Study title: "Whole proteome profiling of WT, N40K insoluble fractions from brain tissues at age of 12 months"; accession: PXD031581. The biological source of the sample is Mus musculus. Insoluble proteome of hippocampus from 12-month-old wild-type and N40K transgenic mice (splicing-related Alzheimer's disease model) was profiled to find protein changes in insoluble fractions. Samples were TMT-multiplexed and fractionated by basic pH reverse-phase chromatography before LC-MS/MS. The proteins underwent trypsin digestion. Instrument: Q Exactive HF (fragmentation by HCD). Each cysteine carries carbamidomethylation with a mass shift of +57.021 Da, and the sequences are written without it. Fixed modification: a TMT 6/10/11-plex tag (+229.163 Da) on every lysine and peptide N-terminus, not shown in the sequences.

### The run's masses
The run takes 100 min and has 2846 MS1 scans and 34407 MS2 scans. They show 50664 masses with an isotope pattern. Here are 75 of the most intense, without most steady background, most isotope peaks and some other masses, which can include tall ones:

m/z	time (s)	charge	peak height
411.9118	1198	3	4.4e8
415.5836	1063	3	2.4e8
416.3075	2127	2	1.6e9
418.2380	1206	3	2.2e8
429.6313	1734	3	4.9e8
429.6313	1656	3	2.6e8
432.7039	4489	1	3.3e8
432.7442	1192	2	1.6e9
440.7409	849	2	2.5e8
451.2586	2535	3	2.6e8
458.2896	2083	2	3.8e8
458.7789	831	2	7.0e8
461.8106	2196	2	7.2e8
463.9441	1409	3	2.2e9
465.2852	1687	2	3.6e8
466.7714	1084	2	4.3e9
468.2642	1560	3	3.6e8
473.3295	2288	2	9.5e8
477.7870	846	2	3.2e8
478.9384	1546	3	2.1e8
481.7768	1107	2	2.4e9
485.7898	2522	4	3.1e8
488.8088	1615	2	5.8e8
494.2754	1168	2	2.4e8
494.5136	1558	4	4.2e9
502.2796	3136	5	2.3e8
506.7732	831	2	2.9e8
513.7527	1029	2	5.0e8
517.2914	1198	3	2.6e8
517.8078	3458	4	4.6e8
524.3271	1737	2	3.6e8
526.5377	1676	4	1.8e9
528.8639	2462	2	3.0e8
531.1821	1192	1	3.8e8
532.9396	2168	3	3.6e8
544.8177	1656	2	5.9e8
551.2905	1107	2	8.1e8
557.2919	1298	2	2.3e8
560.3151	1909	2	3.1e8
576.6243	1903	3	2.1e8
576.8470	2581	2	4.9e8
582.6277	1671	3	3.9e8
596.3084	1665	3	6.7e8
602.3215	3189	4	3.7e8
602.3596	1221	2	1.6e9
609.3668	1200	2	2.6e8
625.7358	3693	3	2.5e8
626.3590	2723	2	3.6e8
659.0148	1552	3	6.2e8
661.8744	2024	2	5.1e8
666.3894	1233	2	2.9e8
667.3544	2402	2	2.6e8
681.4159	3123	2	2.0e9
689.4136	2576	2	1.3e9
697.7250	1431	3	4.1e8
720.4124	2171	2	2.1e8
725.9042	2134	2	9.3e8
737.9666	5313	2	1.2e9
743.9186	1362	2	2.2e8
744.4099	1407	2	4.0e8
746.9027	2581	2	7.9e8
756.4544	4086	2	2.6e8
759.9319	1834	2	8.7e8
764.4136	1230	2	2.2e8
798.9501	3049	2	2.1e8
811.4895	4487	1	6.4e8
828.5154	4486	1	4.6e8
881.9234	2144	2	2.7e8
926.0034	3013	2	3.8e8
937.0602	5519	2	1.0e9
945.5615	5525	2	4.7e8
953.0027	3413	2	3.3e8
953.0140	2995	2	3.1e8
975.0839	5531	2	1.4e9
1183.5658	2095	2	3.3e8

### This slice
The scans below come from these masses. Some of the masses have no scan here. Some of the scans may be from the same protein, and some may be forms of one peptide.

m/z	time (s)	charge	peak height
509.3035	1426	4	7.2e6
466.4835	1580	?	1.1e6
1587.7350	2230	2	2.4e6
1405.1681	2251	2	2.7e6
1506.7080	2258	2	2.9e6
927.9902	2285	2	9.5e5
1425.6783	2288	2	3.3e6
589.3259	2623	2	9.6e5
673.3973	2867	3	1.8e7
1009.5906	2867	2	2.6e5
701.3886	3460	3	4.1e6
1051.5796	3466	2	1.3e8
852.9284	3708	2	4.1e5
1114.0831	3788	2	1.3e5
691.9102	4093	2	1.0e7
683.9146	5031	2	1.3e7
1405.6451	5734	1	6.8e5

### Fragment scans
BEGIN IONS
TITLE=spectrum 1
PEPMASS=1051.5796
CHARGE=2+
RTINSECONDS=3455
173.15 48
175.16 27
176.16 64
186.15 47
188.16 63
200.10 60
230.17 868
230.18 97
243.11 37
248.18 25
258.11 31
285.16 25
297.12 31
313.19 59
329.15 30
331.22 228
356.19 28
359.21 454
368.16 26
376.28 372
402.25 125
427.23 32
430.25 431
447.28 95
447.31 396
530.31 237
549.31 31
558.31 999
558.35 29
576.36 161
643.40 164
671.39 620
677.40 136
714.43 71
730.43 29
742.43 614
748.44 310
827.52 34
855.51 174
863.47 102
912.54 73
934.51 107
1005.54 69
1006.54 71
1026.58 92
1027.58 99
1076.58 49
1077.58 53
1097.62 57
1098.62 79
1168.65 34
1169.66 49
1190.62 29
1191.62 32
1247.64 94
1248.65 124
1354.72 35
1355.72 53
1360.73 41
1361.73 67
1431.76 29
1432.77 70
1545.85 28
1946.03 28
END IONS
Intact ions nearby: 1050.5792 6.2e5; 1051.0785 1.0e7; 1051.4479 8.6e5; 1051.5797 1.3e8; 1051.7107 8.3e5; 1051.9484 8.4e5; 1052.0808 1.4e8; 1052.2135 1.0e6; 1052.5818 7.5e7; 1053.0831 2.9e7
Marked peaks:
ion	m/z
y1 +K	376.28
y2 +A	447.31
y3 +E	576.36
y4 +T	677.40
y5 +A	748.44
y6 +D	863.47
y7 +A	934.51
y8 +A	1005.54
y9 +A	1076.58
y10 +N	1190.62
y11 +G	1247.64
y12 +L	1360.73
y13 +A	1431.76
b1 +E	359.21
b2 +A	430.25
b3 +Q	558.31
b4 +L	671.39
b5 +A	742.43
b6 +L	855.51
b7 +G	912.54
b8 +N	1026.58
b9 +A	1097.62
b10 +A	1168.65
b12 +AD	1354.72
y3-H2O	558.35
y5-H2O	730.43
a1	331.22
a2	402.25
a3	530.31
a4	643.40
a5	714.43
a6	827.52
int AQ	200.10
int GNA	243.11
int AAD	258.11
int LGN	285.16
int AQL	313.19
int AAAD	329.15
int ALGN	356.19
whole tag	230.17
y8 isotope	1006.54
b8 isotope	1027.58
y9 isotope	1077.58
b10 isotope	1169.66
y10 isotope	1191.62
y11 isotope	1248.65
b12 isotope	1355.72
y12 isotope	1361.73
Top candidate: EAQLALGNAAADATEAK (very high)
From: Laminin subunit gamma-1 (Lamc1, P02468)

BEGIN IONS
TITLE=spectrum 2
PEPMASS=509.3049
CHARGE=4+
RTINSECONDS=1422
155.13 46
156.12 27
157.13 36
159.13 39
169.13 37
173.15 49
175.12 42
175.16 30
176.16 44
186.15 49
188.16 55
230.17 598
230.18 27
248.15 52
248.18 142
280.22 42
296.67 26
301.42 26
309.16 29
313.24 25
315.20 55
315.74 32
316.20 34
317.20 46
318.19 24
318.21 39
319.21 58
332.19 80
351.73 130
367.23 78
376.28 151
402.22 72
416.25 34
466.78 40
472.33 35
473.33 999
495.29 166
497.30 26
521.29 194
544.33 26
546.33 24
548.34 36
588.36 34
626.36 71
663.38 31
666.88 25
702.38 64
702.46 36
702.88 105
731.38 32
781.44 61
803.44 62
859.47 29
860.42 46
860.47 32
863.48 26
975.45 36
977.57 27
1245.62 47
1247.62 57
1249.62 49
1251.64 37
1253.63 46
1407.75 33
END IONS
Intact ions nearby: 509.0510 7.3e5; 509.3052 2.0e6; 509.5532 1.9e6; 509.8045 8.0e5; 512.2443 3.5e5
Marked peaks:
ion	m/z
y1 +K	376.28
y2 +P	473.33
y3 +D	588.36
y7++	666.88
b2 +KD	702.46
b2++	351.73
b3++ +E	416.25
b7++	781.44
b7+++	521.29
int DEEK	731.38
whole tag	230.17
Top candidate: KDEEKEDPK (very high)
From: Nucleosome assembly protein 1-like 1 (Nap1l1, P28656)

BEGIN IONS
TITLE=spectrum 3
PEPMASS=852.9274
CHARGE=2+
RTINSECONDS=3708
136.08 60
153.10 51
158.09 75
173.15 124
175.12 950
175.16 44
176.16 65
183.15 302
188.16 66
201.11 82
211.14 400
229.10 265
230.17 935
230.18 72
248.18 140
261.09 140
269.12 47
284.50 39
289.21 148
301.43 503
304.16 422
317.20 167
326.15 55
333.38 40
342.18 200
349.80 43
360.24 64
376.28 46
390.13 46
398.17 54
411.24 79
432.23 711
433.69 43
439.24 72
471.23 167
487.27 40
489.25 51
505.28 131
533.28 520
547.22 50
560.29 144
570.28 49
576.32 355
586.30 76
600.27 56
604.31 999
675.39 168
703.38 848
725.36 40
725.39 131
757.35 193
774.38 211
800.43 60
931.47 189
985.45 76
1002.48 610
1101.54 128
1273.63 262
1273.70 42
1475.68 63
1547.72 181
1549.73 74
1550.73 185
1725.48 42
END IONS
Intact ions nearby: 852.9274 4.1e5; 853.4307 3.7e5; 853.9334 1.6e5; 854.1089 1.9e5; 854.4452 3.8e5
Marked peaks:
ion	m/z
y1 +R	175.12
y2 +E	304.16
y6	774.38
y8 +PM	1002.48
y9 +V	1101.54
y11 +TA	1273.63
b1 +S	317.20
b2 +D	432.23
b3 +T	533.28
b4 +A	604.31
b5 +V	703.38
b6 +P	800.43
b7 +M	931.47
y1-NH3	158.09
y4-NH3	547.22
y6-NH3	757.35
y8-NH3	985.45
b4-H2O	586.30
a1	289.21
a3	505.28
a4	576.32
a5	675.39
int PL-CO	183.15
int PM-CO	201.11
int PL	211.14
int PM	229.10
int ME	261.09
int PMP	326.15
int MPL	342.18
int MEE	390.13
int PMPL	439.24
int PLME	471.23
int PMPLM	570.28
int PLMEE	600.27
whole tag	230.17
Top candidate: SDTAVPMPLMEER (very high)
From: Queuosine 5'-phosphate N-glycosylase/hydrolase (QNG1, G3X8U3)

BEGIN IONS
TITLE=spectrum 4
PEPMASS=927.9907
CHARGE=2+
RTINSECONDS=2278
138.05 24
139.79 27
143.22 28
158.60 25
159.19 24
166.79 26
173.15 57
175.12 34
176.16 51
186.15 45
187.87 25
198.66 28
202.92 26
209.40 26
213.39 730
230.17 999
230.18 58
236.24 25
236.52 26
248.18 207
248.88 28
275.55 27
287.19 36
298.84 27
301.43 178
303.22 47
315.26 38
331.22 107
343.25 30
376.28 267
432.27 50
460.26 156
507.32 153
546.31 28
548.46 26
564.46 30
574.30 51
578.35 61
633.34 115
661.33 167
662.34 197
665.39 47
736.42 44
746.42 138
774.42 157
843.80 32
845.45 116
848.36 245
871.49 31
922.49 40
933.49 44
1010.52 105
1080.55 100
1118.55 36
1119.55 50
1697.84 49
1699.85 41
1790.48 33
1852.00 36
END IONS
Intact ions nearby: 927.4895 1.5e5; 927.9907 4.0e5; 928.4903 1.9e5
Marked peaks:
ion	m/z
y1 +K	376.28
y2 +M	507.32
y3 +A	578.35
y4 +S	665.39
y5 +A	736.42
y7 +GE	922.49
y9 +AS	1080.55
b1 +T	331.22
b2 +E	460.26
b3 +N	574.30
b4 +S	661.33
b5 +L	774.42
b6 +A	845.45
b9 +SGE	1118.55
a1	303.22
a2	432.27
a3	546.31
a4	633.34
a5	746.42
whole tag	230.17
b4 isotope	662.34
b9 isotope	1119.55
Top candidate: TENSLASGEASAMK selected as M+1 (very high)
From: Spliceosome associated factor 3, U4/U6 recycling protein (Sart3, Q9JLI8)

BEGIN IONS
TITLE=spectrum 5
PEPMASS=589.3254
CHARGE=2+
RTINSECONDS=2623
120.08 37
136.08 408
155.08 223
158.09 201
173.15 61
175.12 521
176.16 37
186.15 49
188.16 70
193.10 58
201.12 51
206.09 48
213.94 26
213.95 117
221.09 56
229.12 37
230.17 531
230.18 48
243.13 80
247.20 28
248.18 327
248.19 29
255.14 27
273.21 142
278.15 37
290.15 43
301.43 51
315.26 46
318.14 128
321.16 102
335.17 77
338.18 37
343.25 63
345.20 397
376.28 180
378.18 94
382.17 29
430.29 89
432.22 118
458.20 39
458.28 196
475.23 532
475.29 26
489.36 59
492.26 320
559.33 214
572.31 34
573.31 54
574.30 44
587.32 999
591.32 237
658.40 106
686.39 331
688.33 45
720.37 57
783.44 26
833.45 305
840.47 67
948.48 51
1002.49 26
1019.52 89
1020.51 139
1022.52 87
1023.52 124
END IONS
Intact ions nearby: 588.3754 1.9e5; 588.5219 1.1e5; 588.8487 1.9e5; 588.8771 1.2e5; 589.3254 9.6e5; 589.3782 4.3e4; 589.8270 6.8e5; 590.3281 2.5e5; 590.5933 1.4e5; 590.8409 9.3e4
Marked peaks:
ion	m/z
y1 +R	175.12
y2 +Y	338.18
y4 +PG	492.26
y5 +V	591.32
y6 +E	720.37
y7 +L	833.45
b1 +D	345.20
b2 +L	458.28
b3 +E	587.32
b4 +V	686.39
b5 +P	783.44
b6 +G	840.47
y1-NH3	158.09
y2-NH3	321.16
y3-NH3	378.18
y4-NH3	475.23
y5-NH3	574.30
a2	430.29
a3	559.33
a4	658.40
int PG	155.08
int GY-CO	193.10
int EV-CO	201.12
int GY	221.09
int EV	229.12
int LE	243.13
int PGY	318.14
immonium Y	136.08
whole tag	230.17
Top candidate: DLEVPGYR (very high)
From: Plexin-A4 (Plxna4, Q80UG2)

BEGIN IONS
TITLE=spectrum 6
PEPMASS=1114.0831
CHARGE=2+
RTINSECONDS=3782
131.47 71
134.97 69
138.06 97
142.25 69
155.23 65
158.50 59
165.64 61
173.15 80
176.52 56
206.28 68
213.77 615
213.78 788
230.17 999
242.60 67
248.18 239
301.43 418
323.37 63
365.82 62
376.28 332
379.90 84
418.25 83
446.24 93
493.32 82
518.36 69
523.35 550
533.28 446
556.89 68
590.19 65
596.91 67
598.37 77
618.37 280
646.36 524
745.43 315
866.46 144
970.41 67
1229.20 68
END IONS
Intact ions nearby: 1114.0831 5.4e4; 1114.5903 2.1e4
Marked peaks:
ion	m/z
y1 +K	376.28
y2 +F	523.35
y5 +NND	866.46
b2 +SE	446.24
b3 +S	533.28
b4 +L	646.36
b5 +V	745.43
a2	418.25
a4	618.37
whole tag	230.17
Top candidate: SESLVLATDTN[Deamidated]NNDFK (moderate); alternatively SESLVLATDTNNNDFK selected as M+1 (very low)
The extra dalton could be deamidation or an isotope peak.
From: Junctional cadherin 5-associated protein (Jcad, Q5DTX6)

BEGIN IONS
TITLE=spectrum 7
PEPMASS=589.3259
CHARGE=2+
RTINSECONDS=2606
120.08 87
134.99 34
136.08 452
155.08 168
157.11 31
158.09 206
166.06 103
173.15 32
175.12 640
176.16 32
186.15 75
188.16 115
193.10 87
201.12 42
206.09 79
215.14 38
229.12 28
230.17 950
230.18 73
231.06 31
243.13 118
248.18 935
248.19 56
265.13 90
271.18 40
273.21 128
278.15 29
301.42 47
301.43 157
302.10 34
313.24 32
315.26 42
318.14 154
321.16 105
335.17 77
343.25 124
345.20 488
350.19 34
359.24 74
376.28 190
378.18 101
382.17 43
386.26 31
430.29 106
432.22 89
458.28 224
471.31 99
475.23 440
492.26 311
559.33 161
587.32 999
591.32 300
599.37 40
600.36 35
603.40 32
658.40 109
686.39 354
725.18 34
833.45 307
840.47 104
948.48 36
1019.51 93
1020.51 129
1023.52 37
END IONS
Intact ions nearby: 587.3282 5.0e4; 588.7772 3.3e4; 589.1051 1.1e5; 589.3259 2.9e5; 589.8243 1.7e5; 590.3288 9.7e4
Same precursor as scan 5 and at about the same time. Shared peaks include scan 5's b2, b3, b4, b6, y1, y4, y5 and y7.
Marked peaks:
ion	m/z
y1 +R	175.12
y4 +PGY	492.26
y5 +V	591.32
y7 +LE	833.45
b1 +D	345.20
b2 +L	458.28
b3 +E	587.32
b4 +V	686.39
b6 +PG	840.47
y1-H2O	157.11
y1-NH3	158.09
y2-NH3	321.16
y3-NH3	378.18
y4-NH3	475.23
a2	430.29
a3	559.33
a4	658.40
int PG	155.08
int EV-CO	201.12
int LE-CO	215.14
int EV	229.12
int LE	243.13
int PGY	318.14
immonium Y	136.08
whole tag	230.17
Top candidate: DLEVPGYR (very high)
From: Plexin-A4 (Plxna4, Q80UG2)

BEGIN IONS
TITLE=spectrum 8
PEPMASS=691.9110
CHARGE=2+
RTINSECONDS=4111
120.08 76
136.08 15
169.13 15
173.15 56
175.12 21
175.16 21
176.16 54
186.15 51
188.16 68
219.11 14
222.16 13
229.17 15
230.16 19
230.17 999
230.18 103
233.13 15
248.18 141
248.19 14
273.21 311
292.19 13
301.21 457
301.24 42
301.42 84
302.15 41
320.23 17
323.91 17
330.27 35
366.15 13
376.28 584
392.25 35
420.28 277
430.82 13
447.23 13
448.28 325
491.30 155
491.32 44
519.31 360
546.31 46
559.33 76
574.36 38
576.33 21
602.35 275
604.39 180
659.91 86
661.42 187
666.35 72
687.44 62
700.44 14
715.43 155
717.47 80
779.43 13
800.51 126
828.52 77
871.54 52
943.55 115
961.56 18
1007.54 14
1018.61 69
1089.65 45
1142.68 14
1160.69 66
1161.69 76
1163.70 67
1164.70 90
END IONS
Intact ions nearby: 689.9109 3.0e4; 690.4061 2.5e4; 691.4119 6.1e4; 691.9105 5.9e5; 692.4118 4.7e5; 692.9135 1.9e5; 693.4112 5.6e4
Marked peaks:
ion	m/z
y1 +K	376.28
y2 +D	491.30
y3 +I	604.39
y4 +I	717.47
b1 +A	301.21
b2 +F	448.28
b3 +A	519.31
b4 +M[Oxidation]	666.35
b5 +I	779.43
b7 +ID	1007.54
y4-NH3	700.44
y5-CH4SO	800.51
y6-CH4SO	871.54
y7-CH4SO	1018.61
b4-CH4SO	602.35
b5-CH4SO	715.43
b6-CH4SO	828.52
b7-CH4SO	943.55
a1	273.21
a2	420.28
a3	491.32
precursor-CH4SO++	659.91
int FA	219.11
int FAM[Oxidation]	366.15
immonium F	120.08
whole tag	230.17
Top candidate: AFAM[Oxidation]IIDK (very high)
From: Poly(rC)-binding protein 1 (Pcbp1, P60335) (or a close relative)

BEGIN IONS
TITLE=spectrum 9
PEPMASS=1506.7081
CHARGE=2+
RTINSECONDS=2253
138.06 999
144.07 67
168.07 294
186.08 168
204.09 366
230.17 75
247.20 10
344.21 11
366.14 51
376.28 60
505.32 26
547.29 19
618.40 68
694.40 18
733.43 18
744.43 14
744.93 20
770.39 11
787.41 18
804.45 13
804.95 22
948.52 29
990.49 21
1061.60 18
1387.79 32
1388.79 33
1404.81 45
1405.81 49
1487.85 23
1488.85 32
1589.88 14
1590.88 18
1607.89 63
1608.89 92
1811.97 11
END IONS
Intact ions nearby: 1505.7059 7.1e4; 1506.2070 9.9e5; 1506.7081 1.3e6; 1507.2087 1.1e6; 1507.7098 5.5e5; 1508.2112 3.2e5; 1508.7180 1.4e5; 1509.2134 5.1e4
Marked peaks:
ion	m/z
y1 +K	376.28
y2 +E	505.32
y3 +L	618.40
y4 +D	733.43
y6 +SQ	948.52
y7 +I	1061.60
b1 +N	344.21
b5	787.41
b5-NH3	770.39
ox HexNAc fragment	138.06
ox HexNAc fragment	144.07
ox HexNAc-2H2O	168.07
ox HexNAc-H2O	186.08
ox HexNAc	204.09
ox HexHexNAc	366.14
Y1++	804.45
Y0	1404.81
Y1	1607.89
whole tag	230.17
Y1++ isotope	804.95
Y0 isotope	1405.81
Y1 isotope	1608.89
Top candidate: NISQDLEK, glycosylated (about 1607 Da of glycan, composition uncertain), taking the precursor as the M+1 isotope peak (high)
From: Laminin subunit gamma-1 (Lamc1, P02468)

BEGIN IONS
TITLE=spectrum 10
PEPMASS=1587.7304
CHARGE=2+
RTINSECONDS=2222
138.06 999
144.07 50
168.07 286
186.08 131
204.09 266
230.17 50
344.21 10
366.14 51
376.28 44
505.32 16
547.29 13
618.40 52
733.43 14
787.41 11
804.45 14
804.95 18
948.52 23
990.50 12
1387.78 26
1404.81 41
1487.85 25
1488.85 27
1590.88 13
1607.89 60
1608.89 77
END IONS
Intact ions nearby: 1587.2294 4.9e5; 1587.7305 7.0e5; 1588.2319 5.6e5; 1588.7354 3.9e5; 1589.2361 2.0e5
Marked peaks:
ion	m/z
y1 +K	376.28
y2 +E	505.32
y3 +L	618.40
y4 +D	733.43
y6 +SQ	948.52
b1 +N	344.21
b5	787.41
ox HexNAc fragment	138.06
ox HexNAc fragment	144.07
ox HexNAc-2H2O	168.07
ox HexNAc-H2O	186.08
ox HexNAc	204.09
ox HexHexNAc	366.14
Y1++	804.45
Y0	1404.81
Y1	1607.89
whole tag	230.17
Y1++ isotope	804.95
Y1 isotope	1608.89
Top candidate: NISQDLEK carrying about 1769 Da of N-glycan of unsettled composition, taking the precursor as the M+1 isotope peak (high)
From: Laminin subunit gamma-1 (Lamc1, P02468)

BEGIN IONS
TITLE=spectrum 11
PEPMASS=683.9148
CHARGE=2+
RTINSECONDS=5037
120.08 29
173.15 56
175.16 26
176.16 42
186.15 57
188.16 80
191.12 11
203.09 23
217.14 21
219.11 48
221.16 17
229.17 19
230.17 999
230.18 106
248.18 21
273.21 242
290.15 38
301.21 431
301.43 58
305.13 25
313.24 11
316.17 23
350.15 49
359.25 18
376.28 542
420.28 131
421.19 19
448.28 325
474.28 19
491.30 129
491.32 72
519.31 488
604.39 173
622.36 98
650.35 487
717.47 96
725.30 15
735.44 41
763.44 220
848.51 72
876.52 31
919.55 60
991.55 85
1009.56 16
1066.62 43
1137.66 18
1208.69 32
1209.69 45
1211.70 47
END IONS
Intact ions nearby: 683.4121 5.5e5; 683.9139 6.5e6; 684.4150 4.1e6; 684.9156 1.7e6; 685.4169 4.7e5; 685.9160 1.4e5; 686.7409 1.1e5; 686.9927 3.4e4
Compared with scan 8, this peptide measures about 15.99 Da lighter. Shared peaks include scan 8's b1, b2, b3, y1, y2, y3 and y4. Shifted by that mass: that scan's b4 to 650.35, b5 to 763.44, b7 to 991.55.
Marked peaks:
ion	m/z
y1 +K	376.28
y2 +D	491.30
y3 +I	604.39
y4 +I	717.47
y5 +M	848.51
y6 +A	919.55
y7 +F	1066.62
b1 +A	301.21
b2 +F	448.28
b3 +A	519.31
b4 +M	650.35
b5 +I	763.44
b6 +I	876.52
b7 +D	991.55
y1-NH3	359.25
y2-NH3	474.28
a1	273.21
a2	420.28
a3	491.32
a4	622.36
a5	735.44
int FA-CO	191.12
int AM	203.09
int FA	219.11
int AMI	316.17
int FAM	350.15
immonium F	120.08
whole tag	230.17
Top candidate: AFAMIIDK (very high)
From: Poly(rC)-binding protein 1 (Pcbp1, P60335) (or a close relative)

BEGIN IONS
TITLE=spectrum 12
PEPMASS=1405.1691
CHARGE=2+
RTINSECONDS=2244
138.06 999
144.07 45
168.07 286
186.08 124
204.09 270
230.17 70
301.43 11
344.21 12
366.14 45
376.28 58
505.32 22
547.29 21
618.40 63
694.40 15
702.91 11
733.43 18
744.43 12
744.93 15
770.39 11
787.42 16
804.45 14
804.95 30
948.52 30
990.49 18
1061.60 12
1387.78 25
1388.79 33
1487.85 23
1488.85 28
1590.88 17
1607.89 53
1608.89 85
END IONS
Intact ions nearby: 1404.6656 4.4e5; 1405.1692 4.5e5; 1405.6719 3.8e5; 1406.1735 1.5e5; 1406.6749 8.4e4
Marked peaks:
ion	m/z
y1 +K	376.28
y2 +E	505.32
y3 +L	618.40
y4 +D	733.43
y6 +SQ	948.52
y7 +I	1061.60
b1 +N	344.21
b5	787.42
b5-NH3	770.39
ox HexNAc fragment	138.06
ox HexNAc fragment	144.07
ox HexNAc-2H2O	168.07
ox HexNAc-H2O	186.08
ox HexNAc	204.09
ox HexHexNAc	366.14
Y0++	702.91
Y1++	804.45
Y1	1607.89
whole tag	230.17
Y1 isotope	1608.89
Top candidate: NISQDLEK, glycosylated (about 1404 Da of glycan, composition uncertain), taking the precursor as the M+1 isotope peak (high)
From: Laminin subunit gamma-1 (Lamc1, P02468)

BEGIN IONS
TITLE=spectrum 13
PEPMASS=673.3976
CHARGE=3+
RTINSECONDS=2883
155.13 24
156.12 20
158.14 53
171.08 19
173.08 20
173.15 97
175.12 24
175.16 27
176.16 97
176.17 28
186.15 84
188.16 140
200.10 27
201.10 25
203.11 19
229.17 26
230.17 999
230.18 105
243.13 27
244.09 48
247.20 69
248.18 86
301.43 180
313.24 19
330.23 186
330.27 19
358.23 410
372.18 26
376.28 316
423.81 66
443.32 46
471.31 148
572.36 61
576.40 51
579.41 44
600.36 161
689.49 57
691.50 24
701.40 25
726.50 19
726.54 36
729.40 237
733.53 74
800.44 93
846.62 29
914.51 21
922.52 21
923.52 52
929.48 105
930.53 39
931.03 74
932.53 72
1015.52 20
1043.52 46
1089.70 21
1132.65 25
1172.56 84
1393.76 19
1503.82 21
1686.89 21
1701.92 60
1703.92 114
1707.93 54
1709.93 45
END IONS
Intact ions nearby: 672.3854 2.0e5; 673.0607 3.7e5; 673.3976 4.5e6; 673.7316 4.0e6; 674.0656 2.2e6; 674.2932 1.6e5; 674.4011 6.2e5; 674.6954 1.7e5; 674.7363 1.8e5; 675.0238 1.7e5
Marked peaks:
ion	m/z
y1 +K	376.28
y2 +K	733.53
y3 +L	846.62
y3++	423.81
y5 +NE	1089.70
b1 +Q	358.23
b2 +L	471.31
b3 +E	600.36
b4 +E	729.40
b5 +A	800.44
b6 +E	929.48
b7 +N	1043.52
b8 +E	1172.56
y8-NH3++	701.40
a1	330.23
a2	443.32
a3	572.36
a7	1015.52
int LEE	372.18
whole tag	230.17
Top candidate: QLEEAENELKK (very high)
From: a variant or close relative of Laminin subunit gamma-1 (Lamc1, P02468)

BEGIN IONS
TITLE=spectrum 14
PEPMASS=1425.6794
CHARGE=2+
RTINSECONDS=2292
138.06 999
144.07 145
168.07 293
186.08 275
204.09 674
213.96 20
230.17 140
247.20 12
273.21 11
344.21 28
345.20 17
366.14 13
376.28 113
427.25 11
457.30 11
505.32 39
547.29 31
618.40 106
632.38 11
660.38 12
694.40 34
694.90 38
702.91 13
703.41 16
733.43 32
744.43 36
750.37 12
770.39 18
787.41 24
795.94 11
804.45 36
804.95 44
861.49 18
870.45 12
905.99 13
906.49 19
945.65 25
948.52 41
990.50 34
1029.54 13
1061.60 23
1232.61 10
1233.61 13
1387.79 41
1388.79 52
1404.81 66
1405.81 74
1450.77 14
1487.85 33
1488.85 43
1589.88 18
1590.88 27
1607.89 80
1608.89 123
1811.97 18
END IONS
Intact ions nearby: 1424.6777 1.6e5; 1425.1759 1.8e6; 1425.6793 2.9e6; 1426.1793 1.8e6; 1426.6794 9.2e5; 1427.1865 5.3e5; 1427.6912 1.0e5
Marked peaks:
ion	m/z
y1 +K	376.28
y2 +E	505.32
y3 +L	618.40
y4 +D	733.43
y5 +Q	861.49
y6 +S	948.52
y7 +I	1061.60
b1 +N	344.21
b2 +I	457.30
b5 +SQD	787.41
b7 +LE	1029.54
b5-NH3	770.39
ox HexNAc fragment	138.06
ox HexNAc fragment	144.07
ox HexNAc-2H2O	168.07
ox HexNAc-H2O	186.08
ox HexNAc	204.09
ox HexHexNAc	366.14
Y0++	702.91
Y1++	804.45
Y2++	905.99
Y0	1404.81
Y1	1607.89
whole tag	230.17
Y0++ isotope	703.41
Y1++ isotope	804.95
Y2++ isotope	906.49
Y0 isotope	1405.81
Y1 isotope	1608.89
Top candidate: NISQDLEK with an N-glycan of about 1445 Da, composition not settled, taking the precursor as the M+1 isotope peak (high)
From: Laminin subunit gamma-1 (Lamc1, P02468)

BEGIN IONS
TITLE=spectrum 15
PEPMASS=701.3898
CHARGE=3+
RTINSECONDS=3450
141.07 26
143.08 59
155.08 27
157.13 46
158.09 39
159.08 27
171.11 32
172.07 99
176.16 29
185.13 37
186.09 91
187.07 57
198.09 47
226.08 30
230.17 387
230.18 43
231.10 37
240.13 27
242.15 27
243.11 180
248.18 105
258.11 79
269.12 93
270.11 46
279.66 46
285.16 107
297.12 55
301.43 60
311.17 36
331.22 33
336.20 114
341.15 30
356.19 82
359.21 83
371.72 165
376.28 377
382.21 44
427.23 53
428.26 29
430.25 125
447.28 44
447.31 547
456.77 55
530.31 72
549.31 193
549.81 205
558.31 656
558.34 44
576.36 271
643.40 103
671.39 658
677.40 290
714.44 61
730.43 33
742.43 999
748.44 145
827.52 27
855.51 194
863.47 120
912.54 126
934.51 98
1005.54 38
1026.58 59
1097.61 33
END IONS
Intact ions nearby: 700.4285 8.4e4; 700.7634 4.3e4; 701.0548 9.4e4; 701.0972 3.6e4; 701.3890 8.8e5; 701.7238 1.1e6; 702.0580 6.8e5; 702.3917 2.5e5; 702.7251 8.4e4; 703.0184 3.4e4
Same neutral mass as scan 1, in a different charge state and at about the same time. Recurring here: scan 1's y1, y2, y3, y4, y5, y6, y7 and y8.
Marked peaks:
ion	m/z
y1 +K	376.28
y2 +A	447.31
y3 +E	576.36
y4 +T	677.40
y5 +A	748.44
y6 +D	863.47
y7 +A	934.51
y8 +A	1005.54
b1 +E	359.21
b2 +A	430.25
b3 +Q	558.31
b4 +L	671.39
b5 +A	742.43
b6 +L	855.51
b7 +G	912.54
b8 +N	1026.58
b9 +A	1097.61
y3-H2O	558.34
y5-H2O	730.43
a1	331.22
a3	530.31
a4	643.40
a5	714.44
a6	827.52
int AA	143.08
int LA-CO	157.13
int NA-CO	158.09
int AD-CO	159.08
int LG	171.11
int GN	172.07
int LA	185.13
int NA	186.09
int AD	187.07
int TE	231.10
int QL	242.15
int GNA	243.11
int AAD	258.11
int LGN	285.16
int ALGN	356.19
whole tag	230.17
Top candidate: EAQLALGNAAADATEAK (very high)
From: Laminin subunit gamma-1 (Lamc1, P02468)

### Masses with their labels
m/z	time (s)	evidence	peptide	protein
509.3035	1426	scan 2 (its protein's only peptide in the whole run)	KDEEKEDPK	Nap1l1 (rests on one peptide)
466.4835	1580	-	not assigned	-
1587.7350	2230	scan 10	NISQDLEK with an N-glycan of about 1769 Da, composition not settled, taking the precursor as the M+1 isotope peak	Lamc1
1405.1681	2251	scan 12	NISQDLEK plus an N-glycan near 1404 Da; its composition is open, taking the precursor as the M+1 isotope peak	Lamc1
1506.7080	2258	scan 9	NISQDLEK, glycosylated (about 1607 Da of glycan, composition uncertain), taking the precursor as the M+1 isotope peak	Lamc1
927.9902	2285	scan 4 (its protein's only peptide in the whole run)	TENSLASGEASAMK selected as M+1	Sart3 (rests on one peptide)
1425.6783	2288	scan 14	NISQDLEK, glycosylated (about 1445 Da of glycan, composition uncertain), taking the precursor as the M+1 isotope peak	Lamc1
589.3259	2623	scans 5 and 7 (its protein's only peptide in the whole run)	DLEVPGYR	Plxna4 (rests on one peptide)
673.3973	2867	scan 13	QLEEAENELKK	a variant or close relative of Lamc1
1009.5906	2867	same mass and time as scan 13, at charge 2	QLEEAENELKK	a variant or close relative of Lamc1
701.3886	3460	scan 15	EAQLALGNAAADATEAK	Lamc1
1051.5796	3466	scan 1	EAQLALGNAAADATEAK	Lamc1
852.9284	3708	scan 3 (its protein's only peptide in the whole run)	SDTAVPMPLMEER	QNG1 (rests on one peptide)
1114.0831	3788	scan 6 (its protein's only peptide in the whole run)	SESLVLATDTN[Deamidated]NNDFK (uncertain)	Jcad (rests on one peptide)
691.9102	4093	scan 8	AFAM[Oxidation]IIDK	Pcbp1 (or a close relative)
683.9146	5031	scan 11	AFAMIIDK	Pcbp1 (or a close relative)
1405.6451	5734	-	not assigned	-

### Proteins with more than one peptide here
- Scans 1, 9, 10, 12, 13, 14 and 15: 3 peptides of Laminin subunit gamma-1 (Lamc1, P02468) or of its close relatives.